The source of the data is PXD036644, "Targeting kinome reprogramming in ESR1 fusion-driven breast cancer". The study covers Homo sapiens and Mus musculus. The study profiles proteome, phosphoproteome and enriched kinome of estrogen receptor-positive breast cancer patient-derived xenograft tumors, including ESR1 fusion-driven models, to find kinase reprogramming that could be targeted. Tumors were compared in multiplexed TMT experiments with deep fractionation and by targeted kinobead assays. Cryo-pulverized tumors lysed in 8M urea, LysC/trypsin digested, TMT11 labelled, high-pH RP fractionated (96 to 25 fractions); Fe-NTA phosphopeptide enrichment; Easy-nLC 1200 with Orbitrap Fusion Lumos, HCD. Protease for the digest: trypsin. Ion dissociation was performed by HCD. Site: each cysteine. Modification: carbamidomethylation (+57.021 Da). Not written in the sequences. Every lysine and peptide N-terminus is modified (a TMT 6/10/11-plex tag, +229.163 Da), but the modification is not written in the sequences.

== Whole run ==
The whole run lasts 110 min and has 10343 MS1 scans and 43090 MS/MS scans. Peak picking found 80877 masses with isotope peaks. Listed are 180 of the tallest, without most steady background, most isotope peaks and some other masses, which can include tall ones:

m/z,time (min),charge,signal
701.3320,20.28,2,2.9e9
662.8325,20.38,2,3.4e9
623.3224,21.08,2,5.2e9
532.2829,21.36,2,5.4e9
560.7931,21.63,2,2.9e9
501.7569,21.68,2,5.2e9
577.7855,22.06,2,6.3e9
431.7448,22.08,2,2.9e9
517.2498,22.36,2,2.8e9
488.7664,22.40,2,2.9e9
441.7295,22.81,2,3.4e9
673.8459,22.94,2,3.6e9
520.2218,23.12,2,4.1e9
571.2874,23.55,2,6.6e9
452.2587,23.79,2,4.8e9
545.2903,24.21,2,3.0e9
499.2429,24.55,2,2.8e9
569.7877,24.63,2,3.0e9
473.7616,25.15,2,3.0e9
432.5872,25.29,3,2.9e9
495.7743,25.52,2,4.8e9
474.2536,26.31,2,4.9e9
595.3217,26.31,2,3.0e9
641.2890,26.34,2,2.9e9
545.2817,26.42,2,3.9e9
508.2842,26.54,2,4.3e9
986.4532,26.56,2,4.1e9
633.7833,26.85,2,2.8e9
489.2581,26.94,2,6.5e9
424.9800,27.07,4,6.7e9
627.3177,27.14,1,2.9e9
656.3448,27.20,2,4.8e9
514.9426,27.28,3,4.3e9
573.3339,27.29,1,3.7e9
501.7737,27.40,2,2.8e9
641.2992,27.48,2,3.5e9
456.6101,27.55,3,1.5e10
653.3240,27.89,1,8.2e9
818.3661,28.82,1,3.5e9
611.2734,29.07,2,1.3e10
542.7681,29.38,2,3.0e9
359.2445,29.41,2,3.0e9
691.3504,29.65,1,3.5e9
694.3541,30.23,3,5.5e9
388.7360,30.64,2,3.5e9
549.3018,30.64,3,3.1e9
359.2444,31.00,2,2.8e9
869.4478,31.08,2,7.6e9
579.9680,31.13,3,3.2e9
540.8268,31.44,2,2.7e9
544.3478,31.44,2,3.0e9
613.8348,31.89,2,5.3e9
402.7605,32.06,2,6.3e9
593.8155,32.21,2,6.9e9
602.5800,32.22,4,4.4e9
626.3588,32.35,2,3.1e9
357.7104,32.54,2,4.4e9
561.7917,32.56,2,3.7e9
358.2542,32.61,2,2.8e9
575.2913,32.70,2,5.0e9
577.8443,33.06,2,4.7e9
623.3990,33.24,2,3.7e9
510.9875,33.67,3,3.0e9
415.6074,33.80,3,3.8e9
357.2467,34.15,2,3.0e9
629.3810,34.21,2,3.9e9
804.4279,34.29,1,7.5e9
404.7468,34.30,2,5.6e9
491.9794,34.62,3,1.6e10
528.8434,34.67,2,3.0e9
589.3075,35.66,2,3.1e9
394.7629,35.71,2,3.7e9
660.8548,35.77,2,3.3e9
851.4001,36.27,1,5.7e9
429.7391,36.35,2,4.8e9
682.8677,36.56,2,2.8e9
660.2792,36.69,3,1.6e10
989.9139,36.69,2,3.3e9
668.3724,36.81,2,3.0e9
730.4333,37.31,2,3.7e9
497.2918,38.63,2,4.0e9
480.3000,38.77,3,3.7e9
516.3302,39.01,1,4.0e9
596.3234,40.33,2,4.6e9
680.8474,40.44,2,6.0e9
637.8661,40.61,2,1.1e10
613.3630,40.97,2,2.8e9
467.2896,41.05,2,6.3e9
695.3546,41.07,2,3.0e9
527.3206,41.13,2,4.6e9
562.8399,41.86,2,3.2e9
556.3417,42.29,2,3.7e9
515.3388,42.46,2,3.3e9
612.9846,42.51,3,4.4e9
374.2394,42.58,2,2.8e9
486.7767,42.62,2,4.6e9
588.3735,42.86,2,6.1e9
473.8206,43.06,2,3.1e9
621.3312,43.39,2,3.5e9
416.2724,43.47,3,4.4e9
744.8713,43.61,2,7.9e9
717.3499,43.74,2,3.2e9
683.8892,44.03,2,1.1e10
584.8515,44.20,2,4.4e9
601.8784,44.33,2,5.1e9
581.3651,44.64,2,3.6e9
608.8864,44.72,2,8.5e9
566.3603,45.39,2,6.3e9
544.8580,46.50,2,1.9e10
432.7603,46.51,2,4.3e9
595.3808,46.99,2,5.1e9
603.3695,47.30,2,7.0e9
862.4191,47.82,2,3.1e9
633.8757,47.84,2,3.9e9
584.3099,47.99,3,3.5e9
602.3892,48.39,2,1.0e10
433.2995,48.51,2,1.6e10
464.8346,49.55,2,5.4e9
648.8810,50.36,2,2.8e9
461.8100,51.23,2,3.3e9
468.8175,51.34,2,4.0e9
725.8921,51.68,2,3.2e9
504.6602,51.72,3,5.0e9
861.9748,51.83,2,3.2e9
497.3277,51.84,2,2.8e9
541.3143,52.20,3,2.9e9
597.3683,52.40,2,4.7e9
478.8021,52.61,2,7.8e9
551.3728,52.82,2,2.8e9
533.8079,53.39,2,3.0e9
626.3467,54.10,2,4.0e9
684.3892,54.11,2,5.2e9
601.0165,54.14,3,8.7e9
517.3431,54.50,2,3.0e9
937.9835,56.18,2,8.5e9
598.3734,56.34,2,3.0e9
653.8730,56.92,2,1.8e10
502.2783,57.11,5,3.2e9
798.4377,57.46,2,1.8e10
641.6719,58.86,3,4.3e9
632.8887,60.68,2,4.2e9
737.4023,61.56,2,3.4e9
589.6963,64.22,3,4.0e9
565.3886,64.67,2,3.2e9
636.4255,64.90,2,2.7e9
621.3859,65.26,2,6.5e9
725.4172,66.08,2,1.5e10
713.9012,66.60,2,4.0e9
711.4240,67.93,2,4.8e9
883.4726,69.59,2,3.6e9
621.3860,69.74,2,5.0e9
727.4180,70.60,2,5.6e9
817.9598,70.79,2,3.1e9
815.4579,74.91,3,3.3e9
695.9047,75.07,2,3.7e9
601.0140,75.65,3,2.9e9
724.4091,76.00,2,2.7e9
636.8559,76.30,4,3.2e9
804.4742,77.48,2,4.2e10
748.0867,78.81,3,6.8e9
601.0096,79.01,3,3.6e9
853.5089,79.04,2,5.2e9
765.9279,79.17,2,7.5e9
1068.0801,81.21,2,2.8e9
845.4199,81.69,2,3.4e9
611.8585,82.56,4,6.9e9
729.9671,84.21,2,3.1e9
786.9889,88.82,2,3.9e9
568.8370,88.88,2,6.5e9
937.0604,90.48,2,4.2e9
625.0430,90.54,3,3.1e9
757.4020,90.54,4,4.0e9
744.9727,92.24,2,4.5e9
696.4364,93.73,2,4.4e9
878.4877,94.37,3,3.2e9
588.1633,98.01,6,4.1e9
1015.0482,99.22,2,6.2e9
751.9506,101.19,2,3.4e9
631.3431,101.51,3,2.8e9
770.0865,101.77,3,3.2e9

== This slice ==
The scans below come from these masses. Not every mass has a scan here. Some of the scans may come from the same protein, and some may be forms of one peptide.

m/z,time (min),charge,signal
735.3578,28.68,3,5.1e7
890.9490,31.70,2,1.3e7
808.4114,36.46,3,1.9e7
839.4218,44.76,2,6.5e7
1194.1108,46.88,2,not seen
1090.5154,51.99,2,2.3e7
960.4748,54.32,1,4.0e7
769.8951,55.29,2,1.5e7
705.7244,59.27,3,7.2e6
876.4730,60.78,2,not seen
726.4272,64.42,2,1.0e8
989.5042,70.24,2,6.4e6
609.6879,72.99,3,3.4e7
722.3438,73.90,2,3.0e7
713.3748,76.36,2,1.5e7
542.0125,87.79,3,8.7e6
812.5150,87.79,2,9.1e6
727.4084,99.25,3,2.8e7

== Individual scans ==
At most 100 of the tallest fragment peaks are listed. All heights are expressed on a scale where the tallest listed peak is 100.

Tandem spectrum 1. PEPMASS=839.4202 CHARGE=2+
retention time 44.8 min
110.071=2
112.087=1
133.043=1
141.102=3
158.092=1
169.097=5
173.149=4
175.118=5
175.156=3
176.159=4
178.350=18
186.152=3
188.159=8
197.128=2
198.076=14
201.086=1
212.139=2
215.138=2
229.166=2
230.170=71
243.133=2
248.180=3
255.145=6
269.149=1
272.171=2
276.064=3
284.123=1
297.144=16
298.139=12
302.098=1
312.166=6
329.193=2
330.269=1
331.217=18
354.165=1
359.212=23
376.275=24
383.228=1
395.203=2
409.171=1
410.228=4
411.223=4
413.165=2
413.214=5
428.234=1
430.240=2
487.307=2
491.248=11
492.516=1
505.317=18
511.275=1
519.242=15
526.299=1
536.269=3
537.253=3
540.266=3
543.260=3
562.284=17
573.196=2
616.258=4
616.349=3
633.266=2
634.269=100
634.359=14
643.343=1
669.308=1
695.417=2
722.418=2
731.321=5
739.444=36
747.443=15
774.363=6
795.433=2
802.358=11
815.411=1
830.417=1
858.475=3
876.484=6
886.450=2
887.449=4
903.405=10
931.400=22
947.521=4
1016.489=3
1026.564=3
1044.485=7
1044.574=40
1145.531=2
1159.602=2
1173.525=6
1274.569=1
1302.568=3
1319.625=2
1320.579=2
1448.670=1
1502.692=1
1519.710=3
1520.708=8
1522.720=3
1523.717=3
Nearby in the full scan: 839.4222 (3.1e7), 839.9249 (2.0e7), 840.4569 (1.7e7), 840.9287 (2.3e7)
Hits:
- ECDPAELEEK (almost certain, 99%)
Annotated peaks: {"133.043": "imm C(cam)", "141.102": "int PA-CO", "169.097": "int PA", "201.086": "int AE", "215.138": "int EL-CO", "230.170": "whole tag", "243.133": "int EL", "276.064": "int CD", "284.123": "int DPA", "298.139": "int PAE", "331.217": "a(1)", "359.212": "b(1)", "376.275": "y(1)", "411.223": "int PAEL", "413.165": "int DPAE", "487.307": "y(2)-H2O", "491.248": "a(2)", "505.317": "y(2)", "519.242": "b(2)", "540.266": "int PAELE", "616.258": "b(3)-H2O", "616.349": "y(3)-H2O", "634.269": "b(3)", "634.359": "y(3)", "669.308": "int PAELEE", "731.321": "b(4)", "747.443": "y(4)", "774.363": "a(5)", "802.358": "b(5)", "830.417": "p-H2O^2", "858.475": "y(5)-H2O", "876.484": "y(5)", "903.405": "a(6)", "931.400": "b(6)", "947.521": "y(6)", "1016.489": "a(7)", "1026.564": "y(7)-H2O", "1044.485": "b(7)", "1044.574": "y(7)", "1145.531": "a(8)", "1159.602": "y(8)", "1173.525": "b(8)", "1274.569": "a(9)", "1302.568": "b(9)", "1319.625": "y(9)"}

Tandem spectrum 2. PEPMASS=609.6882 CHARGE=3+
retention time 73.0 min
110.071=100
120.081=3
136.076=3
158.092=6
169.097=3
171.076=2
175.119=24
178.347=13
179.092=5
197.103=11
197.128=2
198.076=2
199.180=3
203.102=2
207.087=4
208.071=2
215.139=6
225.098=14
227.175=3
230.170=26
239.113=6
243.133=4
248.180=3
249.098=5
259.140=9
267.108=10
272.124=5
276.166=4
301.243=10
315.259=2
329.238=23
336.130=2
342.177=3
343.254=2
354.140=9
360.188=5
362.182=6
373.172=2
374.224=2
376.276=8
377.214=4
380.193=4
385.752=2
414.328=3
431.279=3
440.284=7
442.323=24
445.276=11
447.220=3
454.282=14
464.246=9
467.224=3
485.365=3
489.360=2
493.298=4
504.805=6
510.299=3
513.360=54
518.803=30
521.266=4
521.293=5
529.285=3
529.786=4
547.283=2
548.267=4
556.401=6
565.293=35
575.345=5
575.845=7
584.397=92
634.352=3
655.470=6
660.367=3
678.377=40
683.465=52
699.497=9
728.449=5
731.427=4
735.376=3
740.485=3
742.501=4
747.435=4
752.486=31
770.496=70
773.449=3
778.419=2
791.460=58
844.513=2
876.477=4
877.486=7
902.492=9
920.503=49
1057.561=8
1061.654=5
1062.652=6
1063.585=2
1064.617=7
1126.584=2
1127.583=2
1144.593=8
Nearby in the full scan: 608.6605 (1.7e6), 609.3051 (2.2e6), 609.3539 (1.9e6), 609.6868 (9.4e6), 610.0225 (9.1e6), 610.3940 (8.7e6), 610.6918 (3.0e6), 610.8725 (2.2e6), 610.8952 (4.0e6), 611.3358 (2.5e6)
Hits:
- VIAAVSHELITSTTR (almost certain, 99%)
Annotated peaks: {"110.071": "imm H", "158.092": "y(1)-NH3", "175.119": "y(1)", "197.103": "int SH-CO", "197.128": "int IT-H2O", "199.180": "int LI-CO", "203.102": "int TT", "207.087": "int SH-H2O", "215.139": "int IT", "225.098": "int SH", "227.175": "int LI", "230.170": "whole tag", "239.113": "int HE-CO", "243.133": "int EL", "249.098": "int HE-H2O", "259.140": "y(2)-NH3", "267.108": "int HE", "276.166": "y(2)", "301.243": "a(1)", "329.238": "b(1)", "336.130": "int SHE-H2O", "354.140": "int SHE", "360.188": "y(3)-NH3", "362.182": "int HEL-H2O", "377.214": "y(3)", "380.193": "int HEL", "414.328": "a(2)", "442.323": "b(2)", "445.276": "b(7)-H2O^2", "447.220": "y(4)-NH3", "454.282": "b(7)^2", "464.246": "y(4)", "467.224": "int SHEL", "485.365": "a(3)", "513.360": "b(3)", "518.803": "b(8)^2", "529.285": "y(9)^2", "529.786": "y(9)^2 M+1", "547.283": "y(5)-H2O", "548.267": "y(5)-NH3", "556.401": "a(4)", "565.293": "y(5)", "575.345": "b(9)^2", "575.845": "b(9)^2 M+1", "584.397": "b(4)", "655.470": "a(5)", "660.367": "y(6)-H2O", "678.377": "y(6)", "683.465": "b(5)", "742.501": "a(6)", "752.486": "b(6)-H2O", "770.496": "b(6)", "773.449": "y(7)-H2O", "791.460": "y(7)", "902.492": "y(8)-H2O", "920.503": "y(8)", "1057.561": "y(9)", "1126.584": "y(10)-H2O", "1127.583": "y(10)-H2O M+1", "1144.593": "y(10)"}

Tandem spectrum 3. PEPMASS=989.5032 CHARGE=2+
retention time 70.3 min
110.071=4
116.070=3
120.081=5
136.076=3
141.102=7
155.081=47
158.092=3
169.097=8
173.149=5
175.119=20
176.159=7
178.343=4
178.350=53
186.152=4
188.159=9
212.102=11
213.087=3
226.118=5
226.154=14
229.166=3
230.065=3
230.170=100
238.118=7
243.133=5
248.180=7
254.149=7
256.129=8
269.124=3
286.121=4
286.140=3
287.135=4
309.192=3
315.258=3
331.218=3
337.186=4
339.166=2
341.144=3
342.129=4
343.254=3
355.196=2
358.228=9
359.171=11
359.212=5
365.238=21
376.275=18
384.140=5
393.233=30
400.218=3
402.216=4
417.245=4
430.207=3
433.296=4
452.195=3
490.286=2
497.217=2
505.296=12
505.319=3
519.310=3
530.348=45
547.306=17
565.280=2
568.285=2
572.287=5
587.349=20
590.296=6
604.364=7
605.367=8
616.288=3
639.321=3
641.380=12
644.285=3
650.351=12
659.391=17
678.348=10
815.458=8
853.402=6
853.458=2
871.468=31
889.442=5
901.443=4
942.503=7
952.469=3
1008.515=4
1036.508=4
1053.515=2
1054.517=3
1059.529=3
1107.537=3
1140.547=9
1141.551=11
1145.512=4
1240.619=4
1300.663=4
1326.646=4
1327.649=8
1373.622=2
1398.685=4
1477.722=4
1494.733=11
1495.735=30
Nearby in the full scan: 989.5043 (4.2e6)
Hits:
- YPGMPNFAPDEPGK (highly likely, 90%)
Annotated peaks: {"120.081": "imm F", "136.076": "imm Y", "230.170": "whole tag", "286.121": "int PGM", "342.129": "int PDE", "359.171": "int PNF", "365.238": "a(1)", "376.275": "y(1)", "393.233": "b(1)", "430.207": "int PNFA", "433.296": "y(2)", "490.286": "b(2)", "497.217": "int PGMPN", "519.310": "a(3)", "530.348": "y(3)", "547.306": "b(3)", "641.380": "y(4)-H2O", "644.285": "int PGMPNF", "650.351": "a(4)", "659.391": "y(4)", "678.348": "b(4)", "853.458": "y(6)-H2O", "871.468": "y(6)", "889.442": "b(6)", "942.503": "y(7)", "1008.515": "a(7)", "1036.508": "b(7)", "1107.537": "b(8)", "1300.663": "y(10)"}

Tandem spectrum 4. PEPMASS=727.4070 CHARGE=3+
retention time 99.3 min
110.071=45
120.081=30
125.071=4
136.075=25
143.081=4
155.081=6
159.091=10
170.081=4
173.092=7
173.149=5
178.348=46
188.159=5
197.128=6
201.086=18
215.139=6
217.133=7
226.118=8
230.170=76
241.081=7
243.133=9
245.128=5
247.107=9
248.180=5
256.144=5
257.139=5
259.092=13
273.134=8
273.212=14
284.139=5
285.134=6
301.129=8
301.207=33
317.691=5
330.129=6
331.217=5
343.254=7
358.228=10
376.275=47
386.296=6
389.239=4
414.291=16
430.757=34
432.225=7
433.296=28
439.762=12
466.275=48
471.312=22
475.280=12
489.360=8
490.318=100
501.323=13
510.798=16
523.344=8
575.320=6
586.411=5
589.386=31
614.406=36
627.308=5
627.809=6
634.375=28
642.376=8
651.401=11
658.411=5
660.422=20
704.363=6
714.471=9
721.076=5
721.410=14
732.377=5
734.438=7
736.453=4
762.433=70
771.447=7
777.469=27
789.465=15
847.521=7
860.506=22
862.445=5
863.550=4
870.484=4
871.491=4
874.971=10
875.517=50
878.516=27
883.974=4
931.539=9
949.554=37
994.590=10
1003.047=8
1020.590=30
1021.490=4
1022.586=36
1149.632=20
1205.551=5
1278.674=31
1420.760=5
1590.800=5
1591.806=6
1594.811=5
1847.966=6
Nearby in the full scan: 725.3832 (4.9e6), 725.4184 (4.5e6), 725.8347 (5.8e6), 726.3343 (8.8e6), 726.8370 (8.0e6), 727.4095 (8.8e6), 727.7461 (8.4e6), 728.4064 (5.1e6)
Hits:
- LGTIYTAAEEIEAVGGK (almost certain, 99%)
Annotated peaks: {"136.075": "imm Y", "230.170": "whole tag", "330.129": "int AEE", "343.254": "b(1)", "376.275": "y(1)", "433.296": "y(2)", "490.318": "y(3)", "501.323": "b(3)", "586.411": "a(4)", "589.386": "y(4)", "614.406": "b(4)", "660.422": "y(5)", "721.410": "p-H2O^3", "771.447": "y(6)-H2O", "777.469": "b(5)", "789.465": "y(6)", "860.506": "b(6)-H2O", "878.516": "b(6)", "931.539": "b(7)-H2O", "949.554": "b(7)", "1020.590": "b(8)", "1149.632": "b(9)", "1278.674": "b(10)"}

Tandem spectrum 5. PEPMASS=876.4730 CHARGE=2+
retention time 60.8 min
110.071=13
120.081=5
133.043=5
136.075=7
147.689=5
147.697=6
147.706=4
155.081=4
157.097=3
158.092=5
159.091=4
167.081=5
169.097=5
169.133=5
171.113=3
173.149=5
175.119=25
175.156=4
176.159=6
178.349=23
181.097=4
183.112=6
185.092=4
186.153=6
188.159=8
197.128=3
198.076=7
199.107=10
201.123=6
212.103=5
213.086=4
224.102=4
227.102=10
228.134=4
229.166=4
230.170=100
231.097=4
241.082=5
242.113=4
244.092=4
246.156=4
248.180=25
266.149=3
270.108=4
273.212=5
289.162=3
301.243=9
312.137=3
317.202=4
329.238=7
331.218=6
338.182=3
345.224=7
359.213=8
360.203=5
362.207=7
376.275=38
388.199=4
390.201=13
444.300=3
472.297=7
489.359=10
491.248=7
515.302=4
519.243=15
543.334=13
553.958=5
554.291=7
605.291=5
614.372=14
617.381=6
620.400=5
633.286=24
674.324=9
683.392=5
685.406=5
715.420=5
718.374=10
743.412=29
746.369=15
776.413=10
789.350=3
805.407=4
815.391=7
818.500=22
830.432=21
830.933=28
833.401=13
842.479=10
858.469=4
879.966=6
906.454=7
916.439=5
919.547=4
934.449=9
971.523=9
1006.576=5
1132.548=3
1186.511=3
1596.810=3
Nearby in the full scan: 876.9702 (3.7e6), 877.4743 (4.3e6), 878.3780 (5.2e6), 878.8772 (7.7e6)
Hits:
- CENLSTPTMLK (almost certain, 99%)
Annotated peaks: {"133.043": "imm C(cam)", "230.170": "whole tag", "362.207": "a(1)", "376.275": "y(1)", "390.201": "b(1)", "489.359": "y(2)", "491.248": "a(2)", "519.243": "b(2)", "605.291": "a(3)", "620.400": "y(3)", "633.286": "b(3)", "718.374": "a(4)", "746.369": "b(4)", "805.407": "a(5)", "815.391": "b(5)-H2O", "818.500": "y(5)", "833.401": "b(5)", "906.454": "a(6)", "916.439": "b(6)-H2O", "919.547": "y(6)", "934.449": "b(6)", "1006.576": "y(7)", "1132.548": "b(8)"}

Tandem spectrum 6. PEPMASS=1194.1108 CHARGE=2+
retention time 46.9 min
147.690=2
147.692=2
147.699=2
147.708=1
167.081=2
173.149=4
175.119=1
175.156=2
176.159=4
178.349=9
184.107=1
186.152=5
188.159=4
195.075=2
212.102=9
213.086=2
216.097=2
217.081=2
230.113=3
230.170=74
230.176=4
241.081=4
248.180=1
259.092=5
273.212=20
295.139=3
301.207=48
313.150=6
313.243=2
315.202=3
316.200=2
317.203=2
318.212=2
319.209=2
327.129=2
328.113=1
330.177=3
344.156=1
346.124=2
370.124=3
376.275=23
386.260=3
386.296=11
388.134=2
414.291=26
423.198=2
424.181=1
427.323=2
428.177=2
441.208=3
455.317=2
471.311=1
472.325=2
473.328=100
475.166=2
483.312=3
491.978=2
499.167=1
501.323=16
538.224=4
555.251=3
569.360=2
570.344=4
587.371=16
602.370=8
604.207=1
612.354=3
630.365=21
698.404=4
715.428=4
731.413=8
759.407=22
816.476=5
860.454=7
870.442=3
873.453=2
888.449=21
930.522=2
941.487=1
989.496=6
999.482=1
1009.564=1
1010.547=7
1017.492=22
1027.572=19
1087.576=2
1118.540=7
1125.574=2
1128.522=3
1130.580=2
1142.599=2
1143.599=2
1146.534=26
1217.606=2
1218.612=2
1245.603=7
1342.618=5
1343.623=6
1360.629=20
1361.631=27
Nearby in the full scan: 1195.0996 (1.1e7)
Hits:
- AISEEEEEVDPNTQNPK (highly likely, 90%)
Annotated peaks: {"184.107": "int PN-CO", "212.102": "int PN", "213.086": "int DP", "216.097": "int NT", "217.081": "int SE", "230.113": "int TQ", "230.170": "whole tag", "241.081": "int EE-H2O", "259.092": "int EE", "273.212": "a(1)", "295.139": "int PNT-H2O", "301.207": "b(1)", "313.150": "int PNT", "327.129": "int DPN", "328.113": "int SEE-H2O", "344.156": "int NTQ", "346.124": "int SEE", "370.124": "int EEE-H2O", "376.275": "y(1)", "386.296": "a(2)", "388.134": "int EEE", "414.291": "b(2)", "428.177": "int DPNT", "441.208": "int PNTQ", "455.317": "y(2)-H2O", "473.328": "y(2)", "475.166": "int SEEE", "483.312": "b(3)-H2O", "501.323": "b(3)", "555.251": "int PNTQN", "569.360": "y(3)-H2O", "570.344": "y(3)-NH3", "587.371": "y(3)", "602.370": "a(4)", "612.354": "b(4)-H2O", "630.365": "b(4)", "698.404": "y(4)-NH3", "715.428": "y(4)", "731.413": "a(5)", "759.407": "b(5)", "816.476": "y(5)", "860.454": "a(6)", "870.442": "b(6)-H2O", "888.449": "b(6)", "930.522": "y(6)", "989.496": "a(7)", "999.482": "b(7)-H2O", "1009.564": "y(7)-H2O", "1010.547": "y(7)-NH3", "1017.492": "b(7)", "1027.572": "y(7)", "1118.540": "a(8)", "1125.574": "y(8)-NH3", "1128.522": "b(8)-H2O", "1142.599": "y(8)", "1143.599": "y(8) M+1", "1146.534": "b(8)", "1217.606": "a(9)", "1218.612": "a(9) M+1", "1245.603": "b(9)", "1342.618": "b(10)-H2O", "1343.623": "b(10)-H2O M+1", "1360.629": "b(10)", "1361.631": "b(10) M+1"}

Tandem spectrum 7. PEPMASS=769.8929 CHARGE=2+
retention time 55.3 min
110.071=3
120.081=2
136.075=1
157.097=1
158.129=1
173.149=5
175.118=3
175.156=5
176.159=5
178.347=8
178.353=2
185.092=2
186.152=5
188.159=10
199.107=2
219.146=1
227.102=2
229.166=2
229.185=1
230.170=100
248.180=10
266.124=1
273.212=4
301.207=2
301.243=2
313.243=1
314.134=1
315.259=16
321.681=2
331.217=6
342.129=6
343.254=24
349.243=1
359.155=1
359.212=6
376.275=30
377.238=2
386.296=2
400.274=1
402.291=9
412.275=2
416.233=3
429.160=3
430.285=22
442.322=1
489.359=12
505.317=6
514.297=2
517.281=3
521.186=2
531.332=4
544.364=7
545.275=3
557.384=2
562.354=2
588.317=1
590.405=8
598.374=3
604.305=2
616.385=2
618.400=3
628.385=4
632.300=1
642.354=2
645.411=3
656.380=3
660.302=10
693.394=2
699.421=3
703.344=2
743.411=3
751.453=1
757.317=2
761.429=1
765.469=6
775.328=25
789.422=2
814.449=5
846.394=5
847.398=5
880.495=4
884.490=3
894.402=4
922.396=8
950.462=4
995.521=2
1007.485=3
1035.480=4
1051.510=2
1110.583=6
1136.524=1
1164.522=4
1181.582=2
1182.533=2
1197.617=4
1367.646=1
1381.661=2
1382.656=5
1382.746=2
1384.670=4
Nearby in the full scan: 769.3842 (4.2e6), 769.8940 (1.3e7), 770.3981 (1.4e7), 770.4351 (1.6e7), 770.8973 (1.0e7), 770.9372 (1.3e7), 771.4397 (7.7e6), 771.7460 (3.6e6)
Hits:
- AGNCVDMWK (highly likely, 90%)
Annotated peaks: {"230.170": "whole tag", "273.212": "a(1)", "301.207": "b(1)", "376.275": "y(1)", "562.354": "y(2)", "604.305": "a(4)", "632.300": "b(4)", "693.394": "y(3)", "846.394": "b(6)", "847.398": "b(6) M+1"}
Probable co-eluting peptide: EGEDDFLEK/2 at m/z 770.40, with b(2) 416.233, y(2) 505.317, b(3) 545.275, y(3) 618.400, b(4) 660.302, y(4) 765.469, b(5) 775.328, y(5) 880.495, b(6) 922.396, y(6) 995.521, b(7) 1035.480, b(8) 1164.522, y(8) 1181.582

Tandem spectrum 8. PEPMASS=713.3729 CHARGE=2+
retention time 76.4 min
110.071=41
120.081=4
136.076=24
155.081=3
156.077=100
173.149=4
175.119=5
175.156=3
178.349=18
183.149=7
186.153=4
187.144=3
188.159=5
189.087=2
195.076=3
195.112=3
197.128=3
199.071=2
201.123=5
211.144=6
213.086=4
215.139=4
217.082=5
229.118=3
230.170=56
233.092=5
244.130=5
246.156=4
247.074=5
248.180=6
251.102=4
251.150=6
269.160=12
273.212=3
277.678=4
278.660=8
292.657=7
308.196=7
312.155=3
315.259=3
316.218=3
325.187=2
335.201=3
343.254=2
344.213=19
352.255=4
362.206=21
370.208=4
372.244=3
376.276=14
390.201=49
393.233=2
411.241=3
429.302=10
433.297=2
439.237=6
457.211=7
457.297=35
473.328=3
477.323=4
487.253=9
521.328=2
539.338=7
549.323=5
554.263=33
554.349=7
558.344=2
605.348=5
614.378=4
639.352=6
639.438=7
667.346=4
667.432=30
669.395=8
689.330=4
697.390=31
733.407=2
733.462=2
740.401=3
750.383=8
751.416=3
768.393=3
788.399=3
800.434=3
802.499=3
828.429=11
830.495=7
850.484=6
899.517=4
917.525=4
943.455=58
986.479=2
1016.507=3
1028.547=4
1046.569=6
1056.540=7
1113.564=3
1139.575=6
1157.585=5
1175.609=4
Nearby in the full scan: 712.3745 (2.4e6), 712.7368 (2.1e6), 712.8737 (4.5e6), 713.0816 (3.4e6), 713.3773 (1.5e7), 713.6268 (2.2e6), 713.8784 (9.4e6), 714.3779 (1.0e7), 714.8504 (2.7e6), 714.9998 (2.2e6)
Hits:
- CPPLMDITLH (almost certain, 99%)
Annotated peaks: {"110.071": "imm H", "156.077": "y(1)", "230.170": "whole tag", "251.150": "y(2)-H2O", "269.160": "y(2)", "308.196": "int PPL", "362.206": "a(1)", "370.208": "y(3)", "390.201": "b(1)", "439.237": "int PPLM", "457.211": "int PLMD", "487.253": "b(2)", "554.263": "int PPLMD", "667.346": "int PPLMDI", "669.395": "a(4)", "697.390": "b(4)", "800.434": "a(5)", "828.429": "b(5)", "943.455": "b(6)", "1028.547": "a(7)", "1056.540": "b(7)", "1139.575": "b(8)-H2O", "1157.585": "b(8)"}

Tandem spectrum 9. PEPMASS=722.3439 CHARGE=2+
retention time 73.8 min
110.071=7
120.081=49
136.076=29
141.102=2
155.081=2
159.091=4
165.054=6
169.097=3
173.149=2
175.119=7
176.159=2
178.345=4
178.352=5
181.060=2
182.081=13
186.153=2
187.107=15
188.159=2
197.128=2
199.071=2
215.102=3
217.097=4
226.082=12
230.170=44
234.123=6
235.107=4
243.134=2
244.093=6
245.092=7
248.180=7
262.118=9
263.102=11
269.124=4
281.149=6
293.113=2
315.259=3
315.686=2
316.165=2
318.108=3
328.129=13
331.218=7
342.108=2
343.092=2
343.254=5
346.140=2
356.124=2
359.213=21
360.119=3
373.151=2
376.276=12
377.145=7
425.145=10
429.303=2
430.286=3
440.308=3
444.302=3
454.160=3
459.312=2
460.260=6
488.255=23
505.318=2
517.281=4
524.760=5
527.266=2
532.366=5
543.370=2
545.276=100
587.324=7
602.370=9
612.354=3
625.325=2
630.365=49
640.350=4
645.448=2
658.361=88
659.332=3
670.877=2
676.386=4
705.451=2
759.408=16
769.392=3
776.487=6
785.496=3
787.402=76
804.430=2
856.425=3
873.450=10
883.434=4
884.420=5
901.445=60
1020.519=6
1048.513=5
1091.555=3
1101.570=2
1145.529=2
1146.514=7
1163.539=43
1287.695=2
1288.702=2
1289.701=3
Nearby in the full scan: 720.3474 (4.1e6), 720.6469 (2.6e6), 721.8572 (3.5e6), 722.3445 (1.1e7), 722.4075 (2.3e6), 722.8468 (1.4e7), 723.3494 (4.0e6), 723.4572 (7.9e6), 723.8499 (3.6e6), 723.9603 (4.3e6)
Hits:
- EEGIENFDVY (almost certain, 99%)
Annotated peaks: {"120.081": "imm F", "136.076": "imm Y", "182.081": "y(1)", "187.107": "int DV-CO", "215.102": "int DV", "226.082": "int EN-H2O", "230.170": "whole tag", "234.123": "int NF-CO", "235.107": "int FD-CO", "243.134": "int IE", "244.093": "int EN", "262.118": "int NF", "263.102": "int FD", "281.149": "y(2)", "331.218": "a(1)", "359.213": "b(1)", "377.145": "int NFD", "460.260": "a(2)", "488.255": "b(2)", "517.281": "a(3)", "527.266": "b(3)-H2O", "545.276": "b(3)", "630.365": "a(4)", "640.350": "b(4)-H2O", "658.361": "b(4)", "759.408": "a(5)", "769.392": "b(5)-H2O", "787.402": "b(5)", "873.450": "a(6)", "883.434": "b(6)-H2O", "884.420": "b(6)-NH3", "901.445": "b(6)", "1020.519": "a(7)", "1048.513": "b(7)", "1145.529": "b(8)-H2O", "1146.514": "b(8)-NH3", "1163.539": "b(8)"}

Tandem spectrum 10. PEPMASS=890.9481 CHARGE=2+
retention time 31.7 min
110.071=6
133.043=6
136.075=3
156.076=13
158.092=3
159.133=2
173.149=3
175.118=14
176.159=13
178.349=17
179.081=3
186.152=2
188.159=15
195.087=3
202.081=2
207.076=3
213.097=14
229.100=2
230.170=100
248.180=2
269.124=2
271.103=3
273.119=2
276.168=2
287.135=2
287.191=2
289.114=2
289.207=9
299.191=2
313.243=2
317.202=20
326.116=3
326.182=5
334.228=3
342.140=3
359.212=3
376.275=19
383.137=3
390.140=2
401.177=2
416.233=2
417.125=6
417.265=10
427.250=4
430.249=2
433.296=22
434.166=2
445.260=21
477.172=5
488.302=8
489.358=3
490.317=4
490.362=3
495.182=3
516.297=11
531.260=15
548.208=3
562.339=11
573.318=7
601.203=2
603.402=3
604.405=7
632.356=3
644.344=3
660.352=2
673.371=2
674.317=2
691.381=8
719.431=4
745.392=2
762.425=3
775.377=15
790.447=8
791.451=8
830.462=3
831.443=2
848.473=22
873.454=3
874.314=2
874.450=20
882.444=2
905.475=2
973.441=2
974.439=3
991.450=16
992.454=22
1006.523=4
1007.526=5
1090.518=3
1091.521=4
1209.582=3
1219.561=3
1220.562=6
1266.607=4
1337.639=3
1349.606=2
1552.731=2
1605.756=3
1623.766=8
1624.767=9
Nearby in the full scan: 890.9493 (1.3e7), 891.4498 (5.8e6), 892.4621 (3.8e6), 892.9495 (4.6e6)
Hits:
- SQAGSDTDVEEGK (almost certain, 99%)
Annotated peaks: {"230.170": "whole tag", "289.207": "a(1)", "317.202": "b(1)", "376.275": "y(1)", "417.265": "a(2)", "427.250": "b(2)-H2O", "433.296": "y(2)", "445.260": "b(2)", "488.302": "a(3)", "516.297": "b(3)", "562.339": "y(3)", "573.318": "b(4)", "632.356": "a(5)", "660.352": "b(5)", "673.371": "y(4)-H2O", "691.381": "y(4)", "775.377": "b(6)", "790.447": "y(5)", "882.444": "p-NH3^2", "905.475": "y(6)", "973.441": "b(8)-H2O", "974.439": "b(8)-H2O M+1", "991.450": "b(8)", "1006.523": "y(7)", "1007.526": "y(7) M+1", "1090.518": "b(9)", "1219.561": "b(10)"}

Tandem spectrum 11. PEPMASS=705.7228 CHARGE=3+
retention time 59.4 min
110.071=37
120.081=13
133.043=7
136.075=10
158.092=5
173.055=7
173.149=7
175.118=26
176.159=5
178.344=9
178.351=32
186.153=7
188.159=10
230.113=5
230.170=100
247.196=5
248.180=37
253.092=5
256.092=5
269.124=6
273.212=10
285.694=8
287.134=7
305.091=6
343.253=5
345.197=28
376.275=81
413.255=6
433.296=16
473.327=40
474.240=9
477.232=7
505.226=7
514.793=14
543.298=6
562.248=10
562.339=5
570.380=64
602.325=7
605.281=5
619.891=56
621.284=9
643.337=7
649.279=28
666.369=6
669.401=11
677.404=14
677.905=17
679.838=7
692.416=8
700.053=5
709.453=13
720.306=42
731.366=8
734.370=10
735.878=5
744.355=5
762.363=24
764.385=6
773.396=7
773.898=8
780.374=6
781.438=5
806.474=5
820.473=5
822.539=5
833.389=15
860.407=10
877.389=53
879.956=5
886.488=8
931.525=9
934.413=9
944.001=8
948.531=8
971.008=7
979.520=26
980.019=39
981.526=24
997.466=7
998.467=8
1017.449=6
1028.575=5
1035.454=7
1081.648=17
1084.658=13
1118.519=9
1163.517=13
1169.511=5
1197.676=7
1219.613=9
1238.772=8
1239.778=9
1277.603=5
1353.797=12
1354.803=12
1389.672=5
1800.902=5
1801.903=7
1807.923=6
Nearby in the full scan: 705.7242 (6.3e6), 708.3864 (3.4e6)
Hits:
- DCGSLN(deam)GTQILRPPK (almost certain, 99%)
Annotated peaks: {"133.043": "imm C(cam)", "230.170": "whole tag", "269.124": "int GTQ-H2O", "285.694": "y(3)^2", "287.134": "int GTQ", "305.091": "int CGS", "345.197": "b(1)", "376.275": "y(1)", "473.327": "y(2)", "477.232": "a(2)", "505.226": "b(2)", "562.248": "b(3)", "570.380": "y(3)", "619.891": "y(9)^2", "621.284": "a(4)", "649.279": "b(4)", "677.404": "y(10)^2", "677.905": "y(10)^2 M+1", "700.053": "p-NH3^3", "709.453": "y(4)-NH3", "734.370": "a(5)", "744.355": "b(5)-H2O", "762.363": "b(5)", "764.385": "b(12)-H2O^2", "773.396": "b(12)^2", "773.898": "b(12)^2 M+1", "822.539": "y(5)-NH3", "877.389": "b(6)", "934.413": "b(7)", "1017.449": "b(8)-H2O", "1035.454": "b(8)", "1163.517": "b(9)", "1238.772": "y(9)", "1239.778": "y(9) M+1", "1353.797": "y(10)", "1354.803": "y(10) M+1", "1389.672": "b(11)"}

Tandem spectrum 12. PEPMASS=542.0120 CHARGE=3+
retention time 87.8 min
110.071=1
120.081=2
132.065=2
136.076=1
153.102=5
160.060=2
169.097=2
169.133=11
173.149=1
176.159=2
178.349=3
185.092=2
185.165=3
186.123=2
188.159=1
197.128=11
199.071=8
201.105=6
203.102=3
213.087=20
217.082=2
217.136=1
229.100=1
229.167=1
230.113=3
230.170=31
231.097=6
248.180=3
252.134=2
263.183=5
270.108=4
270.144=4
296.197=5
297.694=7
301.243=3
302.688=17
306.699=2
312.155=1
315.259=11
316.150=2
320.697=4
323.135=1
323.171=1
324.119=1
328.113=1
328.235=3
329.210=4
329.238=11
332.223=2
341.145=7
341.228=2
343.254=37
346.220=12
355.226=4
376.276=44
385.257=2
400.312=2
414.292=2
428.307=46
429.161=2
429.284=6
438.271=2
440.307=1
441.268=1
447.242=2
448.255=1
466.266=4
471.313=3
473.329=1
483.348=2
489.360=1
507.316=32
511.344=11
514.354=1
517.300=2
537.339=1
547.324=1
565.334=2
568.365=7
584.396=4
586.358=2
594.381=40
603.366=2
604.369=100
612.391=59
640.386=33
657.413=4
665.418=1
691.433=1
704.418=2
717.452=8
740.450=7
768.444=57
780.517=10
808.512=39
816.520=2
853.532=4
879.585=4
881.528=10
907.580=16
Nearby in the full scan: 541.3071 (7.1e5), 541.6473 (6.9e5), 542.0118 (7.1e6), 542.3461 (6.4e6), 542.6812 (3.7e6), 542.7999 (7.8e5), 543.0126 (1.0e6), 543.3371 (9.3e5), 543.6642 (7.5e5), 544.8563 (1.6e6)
Hits:
- IPATPVVIPMK (almost certain, 99%)
Annotated peaks: {"169.097": "int PA", "169.133": "int PV-CO", "197.128": "int PV", "201.105": "int PM-CO", "229.100": "int PM", "230.170": "whole tag", "252.134": "int PAT-H2O", "270.144": "int PAT", "296.197": "int PVV", "302.688": "y(3)^2", "315.259": "a(1)", "343.254": "b(1)", "376.276": "y(1)", "440.307": "b(2)", "466.266": "int PATPV", "483.348": "a(3)", "507.316": "y(2)", "511.344": "b(3)", "565.334": "int PATPVV", "584.396": "a(4)", "586.358": "y(3)-H2O", "594.381": "b(4)-H2O", "604.369": "y(3)", "612.391": "b(4)", "691.433": "b(5)-H2O", "717.452": "y(4)", "780.517": "a(6)", "808.512": "b(6)", "816.520": "y(5)", "879.585": "a(7)", "907.580": "b(7)"}

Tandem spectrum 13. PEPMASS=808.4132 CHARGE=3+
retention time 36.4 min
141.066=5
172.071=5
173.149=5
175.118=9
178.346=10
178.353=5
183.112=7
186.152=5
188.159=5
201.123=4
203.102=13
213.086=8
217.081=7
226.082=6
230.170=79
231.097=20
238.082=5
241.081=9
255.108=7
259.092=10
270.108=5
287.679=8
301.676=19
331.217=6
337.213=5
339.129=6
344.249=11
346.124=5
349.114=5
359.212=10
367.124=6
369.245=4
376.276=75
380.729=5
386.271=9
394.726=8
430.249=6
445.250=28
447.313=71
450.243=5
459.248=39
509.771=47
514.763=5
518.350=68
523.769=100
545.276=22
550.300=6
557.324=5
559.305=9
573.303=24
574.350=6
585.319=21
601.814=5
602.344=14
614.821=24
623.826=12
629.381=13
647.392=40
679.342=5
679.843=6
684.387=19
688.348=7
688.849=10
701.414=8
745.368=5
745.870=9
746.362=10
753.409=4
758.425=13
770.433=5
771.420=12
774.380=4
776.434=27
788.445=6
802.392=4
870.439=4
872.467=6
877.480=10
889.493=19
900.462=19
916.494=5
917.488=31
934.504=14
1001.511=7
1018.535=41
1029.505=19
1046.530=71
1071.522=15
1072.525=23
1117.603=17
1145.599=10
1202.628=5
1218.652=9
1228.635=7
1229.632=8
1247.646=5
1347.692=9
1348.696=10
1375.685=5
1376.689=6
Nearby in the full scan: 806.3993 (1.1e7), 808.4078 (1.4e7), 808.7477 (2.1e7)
Hits:
- RSEVSEEVTENGTEEAAK (almost certain, 99%)
Annotated peaks: {"172.071": "int NG", "183.112": "int VT-H2O", "201.123": "int VT", "203.102": "int TE-CO", "213.086": "int TE-H2O", "217.081": "int SE", "230.170": "whole tag", "231.097": "int TE", "241.081": "int EE-H2O", "259.092": "int EE", "301.676": "b(3)^2", "346.124": "int SEE", "376.276": "y(1)", "386.271": "b(1)", "394.726": "b(5)^2", "447.313": "y(2)", "450.243": "b(6)-H2O^2", "459.248": "b(6)^2", "514.763": "b(7)-H2O^2", "518.350": "y(3)", "523.769": "b(7)^2", "573.303": "b(8)^2", "574.350": "a(3)", "585.319": "b(3)-NH3", "602.344": "b(3)", "614.821": "b(9)-H2O^2", "623.826": "b(9)^2", "629.381": "y(4)-H2O", "647.392": "y(4)", "679.342": "b(10)-H2O^2", "679.843": "b(10)-H2O^2 M+1", "684.387": "b(4)-NH3", "688.348": "b(10)^2", "688.849": "b(10)^2 M+1", "701.414": "b(4)", "745.368": "b(11)^2", "745.870": "b(11)^2 M+1", "758.425": "y(5)-H2O", "770.433": "b(5)-H2O", "771.420": "b(5)-NH3", "776.434": "y(5)", "788.445": "b(5)", "877.480": "y(6)", "889.493": "a(6)", "900.462": "b(6)-NH3", "916.494": "y(7)-H2O", "917.488": "b(6)", "934.504": "y(7)", "1018.535": "a(7)", "1029.505": "b(7)-NH3", "1046.530": "b(7)", "1117.603": "a(8)", "1145.599": "b(8)", "1228.635": "b(9)-H2O", "1229.632": "b(9)-H2O M+1", "1347.692": "a(10)", "1348.696": "a(10) M+1", "1375.685": "b(10)", "1376.689": "b(10) M+1"}

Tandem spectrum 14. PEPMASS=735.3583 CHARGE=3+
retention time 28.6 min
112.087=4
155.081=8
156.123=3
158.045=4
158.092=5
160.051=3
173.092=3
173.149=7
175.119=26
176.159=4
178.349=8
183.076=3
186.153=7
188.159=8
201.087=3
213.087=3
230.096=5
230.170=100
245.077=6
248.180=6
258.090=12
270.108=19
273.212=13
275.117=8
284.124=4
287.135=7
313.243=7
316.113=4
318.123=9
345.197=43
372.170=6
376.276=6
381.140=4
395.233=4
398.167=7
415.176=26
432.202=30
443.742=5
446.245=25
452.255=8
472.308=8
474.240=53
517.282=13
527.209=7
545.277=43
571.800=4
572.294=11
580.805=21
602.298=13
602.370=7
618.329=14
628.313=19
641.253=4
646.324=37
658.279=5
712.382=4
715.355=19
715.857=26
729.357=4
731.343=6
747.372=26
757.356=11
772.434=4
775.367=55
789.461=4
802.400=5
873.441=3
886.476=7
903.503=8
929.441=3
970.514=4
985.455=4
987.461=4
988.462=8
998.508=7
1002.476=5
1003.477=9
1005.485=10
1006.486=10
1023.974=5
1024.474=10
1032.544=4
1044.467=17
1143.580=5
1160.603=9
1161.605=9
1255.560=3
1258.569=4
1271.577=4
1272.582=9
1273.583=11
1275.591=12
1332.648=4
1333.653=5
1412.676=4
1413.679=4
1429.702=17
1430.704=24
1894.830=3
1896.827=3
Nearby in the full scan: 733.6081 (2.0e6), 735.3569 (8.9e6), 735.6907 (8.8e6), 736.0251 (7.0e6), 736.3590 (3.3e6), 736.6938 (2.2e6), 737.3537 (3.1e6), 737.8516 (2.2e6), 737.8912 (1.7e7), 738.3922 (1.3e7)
Hits:
- DEATEPGDQENKPCR (almost certain, 99%)
Annotated peaks: {"112.087": "imm R-NH3", "155.081": "int PG", "158.092": "y(1)-NH3", "173.092": "int AT", "175.119": "y(1)", "183.076": "int EA-H2O", "201.087": "int EA", "230.096": "int PC-CO", "230.170": "whole tag", "258.090": "int PC", "270.108": "int PGD", "284.124": "int EPG", "318.123": "y(2)-NH3", "345.197": "b(1)", "395.233": "y(4)^2", "398.167": "int PGDQ", "415.176": "y(3)-NH3", "432.202": "y(3)", "443.742": "y(5)-NH3^2", "446.245": "a(2)", "452.255": "y(5)^2", "472.308": "int NK", "474.240": "b(2)", "517.282": "a(3)", "527.209": "int PGDQE", "545.277": "b(3)", "571.800": "y(7)-H2O^2", "572.294": "y(7)-NH3^2", "580.805": "y(7)^2", "618.329": "a(4)", "628.313": "b(4)-H2O", "641.253": "int PGDQEN", "646.324": "b(4)", "715.355": "y(10)^2", "715.857": "y(10)^2 M+1", "729.357": "p-H2O^3", "747.372": "a(5)", "757.356": "b(5)-H2O", "772.434": "y(4)-NH3", "775.367": "b(5)", "789.461": "y(4)", "886.476": "y(5)-NH3", "903.503": "y(5)", "929.441": "b(7)", "1032.544": "y(6)", "1044.467": "b(8)", "1143.580": "y(7)-NH3", "1160.603": "y(7)", "1161.605": "y(7) M+1", "1332.648": "y(9)", "1333.653": "y(9) M+1", "1412.676": "y(10)-NH3", "1413.679": "y(10)-NH3 M+1", "1429.702": "y(10)", "1430.704": "y(10) M+1"}

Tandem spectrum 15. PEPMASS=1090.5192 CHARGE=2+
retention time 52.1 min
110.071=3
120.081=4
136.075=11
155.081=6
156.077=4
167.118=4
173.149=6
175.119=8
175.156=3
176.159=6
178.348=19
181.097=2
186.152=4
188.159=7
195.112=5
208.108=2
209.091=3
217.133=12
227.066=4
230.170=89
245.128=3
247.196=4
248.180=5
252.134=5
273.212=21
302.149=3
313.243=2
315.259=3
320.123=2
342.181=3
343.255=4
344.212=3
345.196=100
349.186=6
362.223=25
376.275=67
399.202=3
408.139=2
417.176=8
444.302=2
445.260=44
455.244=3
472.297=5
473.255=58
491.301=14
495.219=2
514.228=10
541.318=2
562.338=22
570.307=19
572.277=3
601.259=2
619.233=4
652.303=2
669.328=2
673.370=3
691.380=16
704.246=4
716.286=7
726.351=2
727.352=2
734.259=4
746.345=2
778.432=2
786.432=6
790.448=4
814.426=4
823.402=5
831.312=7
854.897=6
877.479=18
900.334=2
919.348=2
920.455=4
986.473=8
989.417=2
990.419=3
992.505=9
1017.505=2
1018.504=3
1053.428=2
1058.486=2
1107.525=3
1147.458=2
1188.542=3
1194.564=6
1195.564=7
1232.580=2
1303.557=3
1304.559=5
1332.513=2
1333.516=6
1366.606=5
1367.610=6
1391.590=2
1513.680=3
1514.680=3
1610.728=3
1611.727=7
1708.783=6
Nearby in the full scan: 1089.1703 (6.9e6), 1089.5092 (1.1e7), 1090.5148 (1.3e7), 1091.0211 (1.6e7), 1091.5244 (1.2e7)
Hits:
- DQPPFGDSDDSVEADK (almost certain, 99%)
Annotated peaks: {"120.081": "imm F", "167.118": "int PP-CO", "195.112": "int PP", "217.133": "int PF-CO", "230.170": "whole tag", "245.128": "int PF", "302.149": "int PFG", "320.123": "int FGD", "342.181": "int PPF", "345.196": "b(1)", "376.275": "y(1)", "399.202": "int PPFG", "417.176": "int PFGD", "445.260": "a(2)", "455.244": "b(2)-H2O", "473.255": "b(2)", "491.301": "y(2)", "514.228": "int PPFGD", "562.338": "y(3)", "570.307": "b(3)", "601.259": "int PPFGDS", "619.233": "int PFGDSD", "673.370": "y(4)-H2O", "691.380": "y(4)", "786.432": "a(5)", "790.448": "y(5)", "814.426": "b(5)", "877.479": "y(6)", "986.473": "b(7)", "992.505": "y(7)", "1107.525": "y(8)", "1188.542": "b(9)", "1194.564": "y(9)", "1195.564": "y(9) M+1", "1303.557": "b(10)", "1366.606": "y(11)", "1367.610": "y(11) M+1", "1513.680": "y(12)", "1514.680": "y(12) M+1", "1610.728": "y(13)"}

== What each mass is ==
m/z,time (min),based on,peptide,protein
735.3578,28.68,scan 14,DEATEPGDQENKPCR,HTT
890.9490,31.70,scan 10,SQAGSDTDVEEGK,MDC1
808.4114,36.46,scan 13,RSEVSEEVTENGTEEAAK,POLR1F
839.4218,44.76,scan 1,ECDPAELEEK,MDC1
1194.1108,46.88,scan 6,AISEEEEEVDPNTQNPK,HTT
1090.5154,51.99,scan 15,DQPPFGDSDDSVEADK,MDC1
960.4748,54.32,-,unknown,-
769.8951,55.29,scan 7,AGNCVDMWK,SUPT20H
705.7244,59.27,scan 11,DCGSLN(deam)GTQILRPPK,MDC1
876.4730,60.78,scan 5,CENLSTPTMLK,HTT
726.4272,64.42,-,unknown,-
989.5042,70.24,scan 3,YPGMPNFAPDEPGK,PON3
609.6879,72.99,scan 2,VIAAVSHELITSTTR,HTT
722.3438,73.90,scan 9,EEGIENFDVY,HSDL2
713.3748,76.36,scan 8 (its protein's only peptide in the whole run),CPPLMDITLH,INTS2 (rests on one peptide)
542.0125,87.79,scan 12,IPATPVVIPMK,MDC1
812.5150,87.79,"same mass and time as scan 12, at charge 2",IPATPVVIPMK,MDC1
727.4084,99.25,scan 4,LGTIYTAAEEIEAVGGK,HSDL2

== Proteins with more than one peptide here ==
- Scans 1, 10, 11, 12 and 15: 5 peptides of Mediator of DNA damage checkpoint protein 1 (MDC1, Q14676, Homo sapiens). These scans cover residues 91-105, 338-348, 372-384, 488-503 and 927-936 of its 2089 residues.
- Scans 2, 5, 6 and 14: 4 peptides of Huntingtin (HTT, P42858, Homo sapiens). These scans cover residues 651-665, 1005-1019, 1961-1971 and 2338-2354 of its 3142 residues.
- Scans 4 and 9: 2 peptides of Hydroxysteroid dehydrogenase-like protein 2 (HSDL2, Q6YN16, Homo sapiens). These scans cover residues 51-67 and 251-260 of its 418 residues.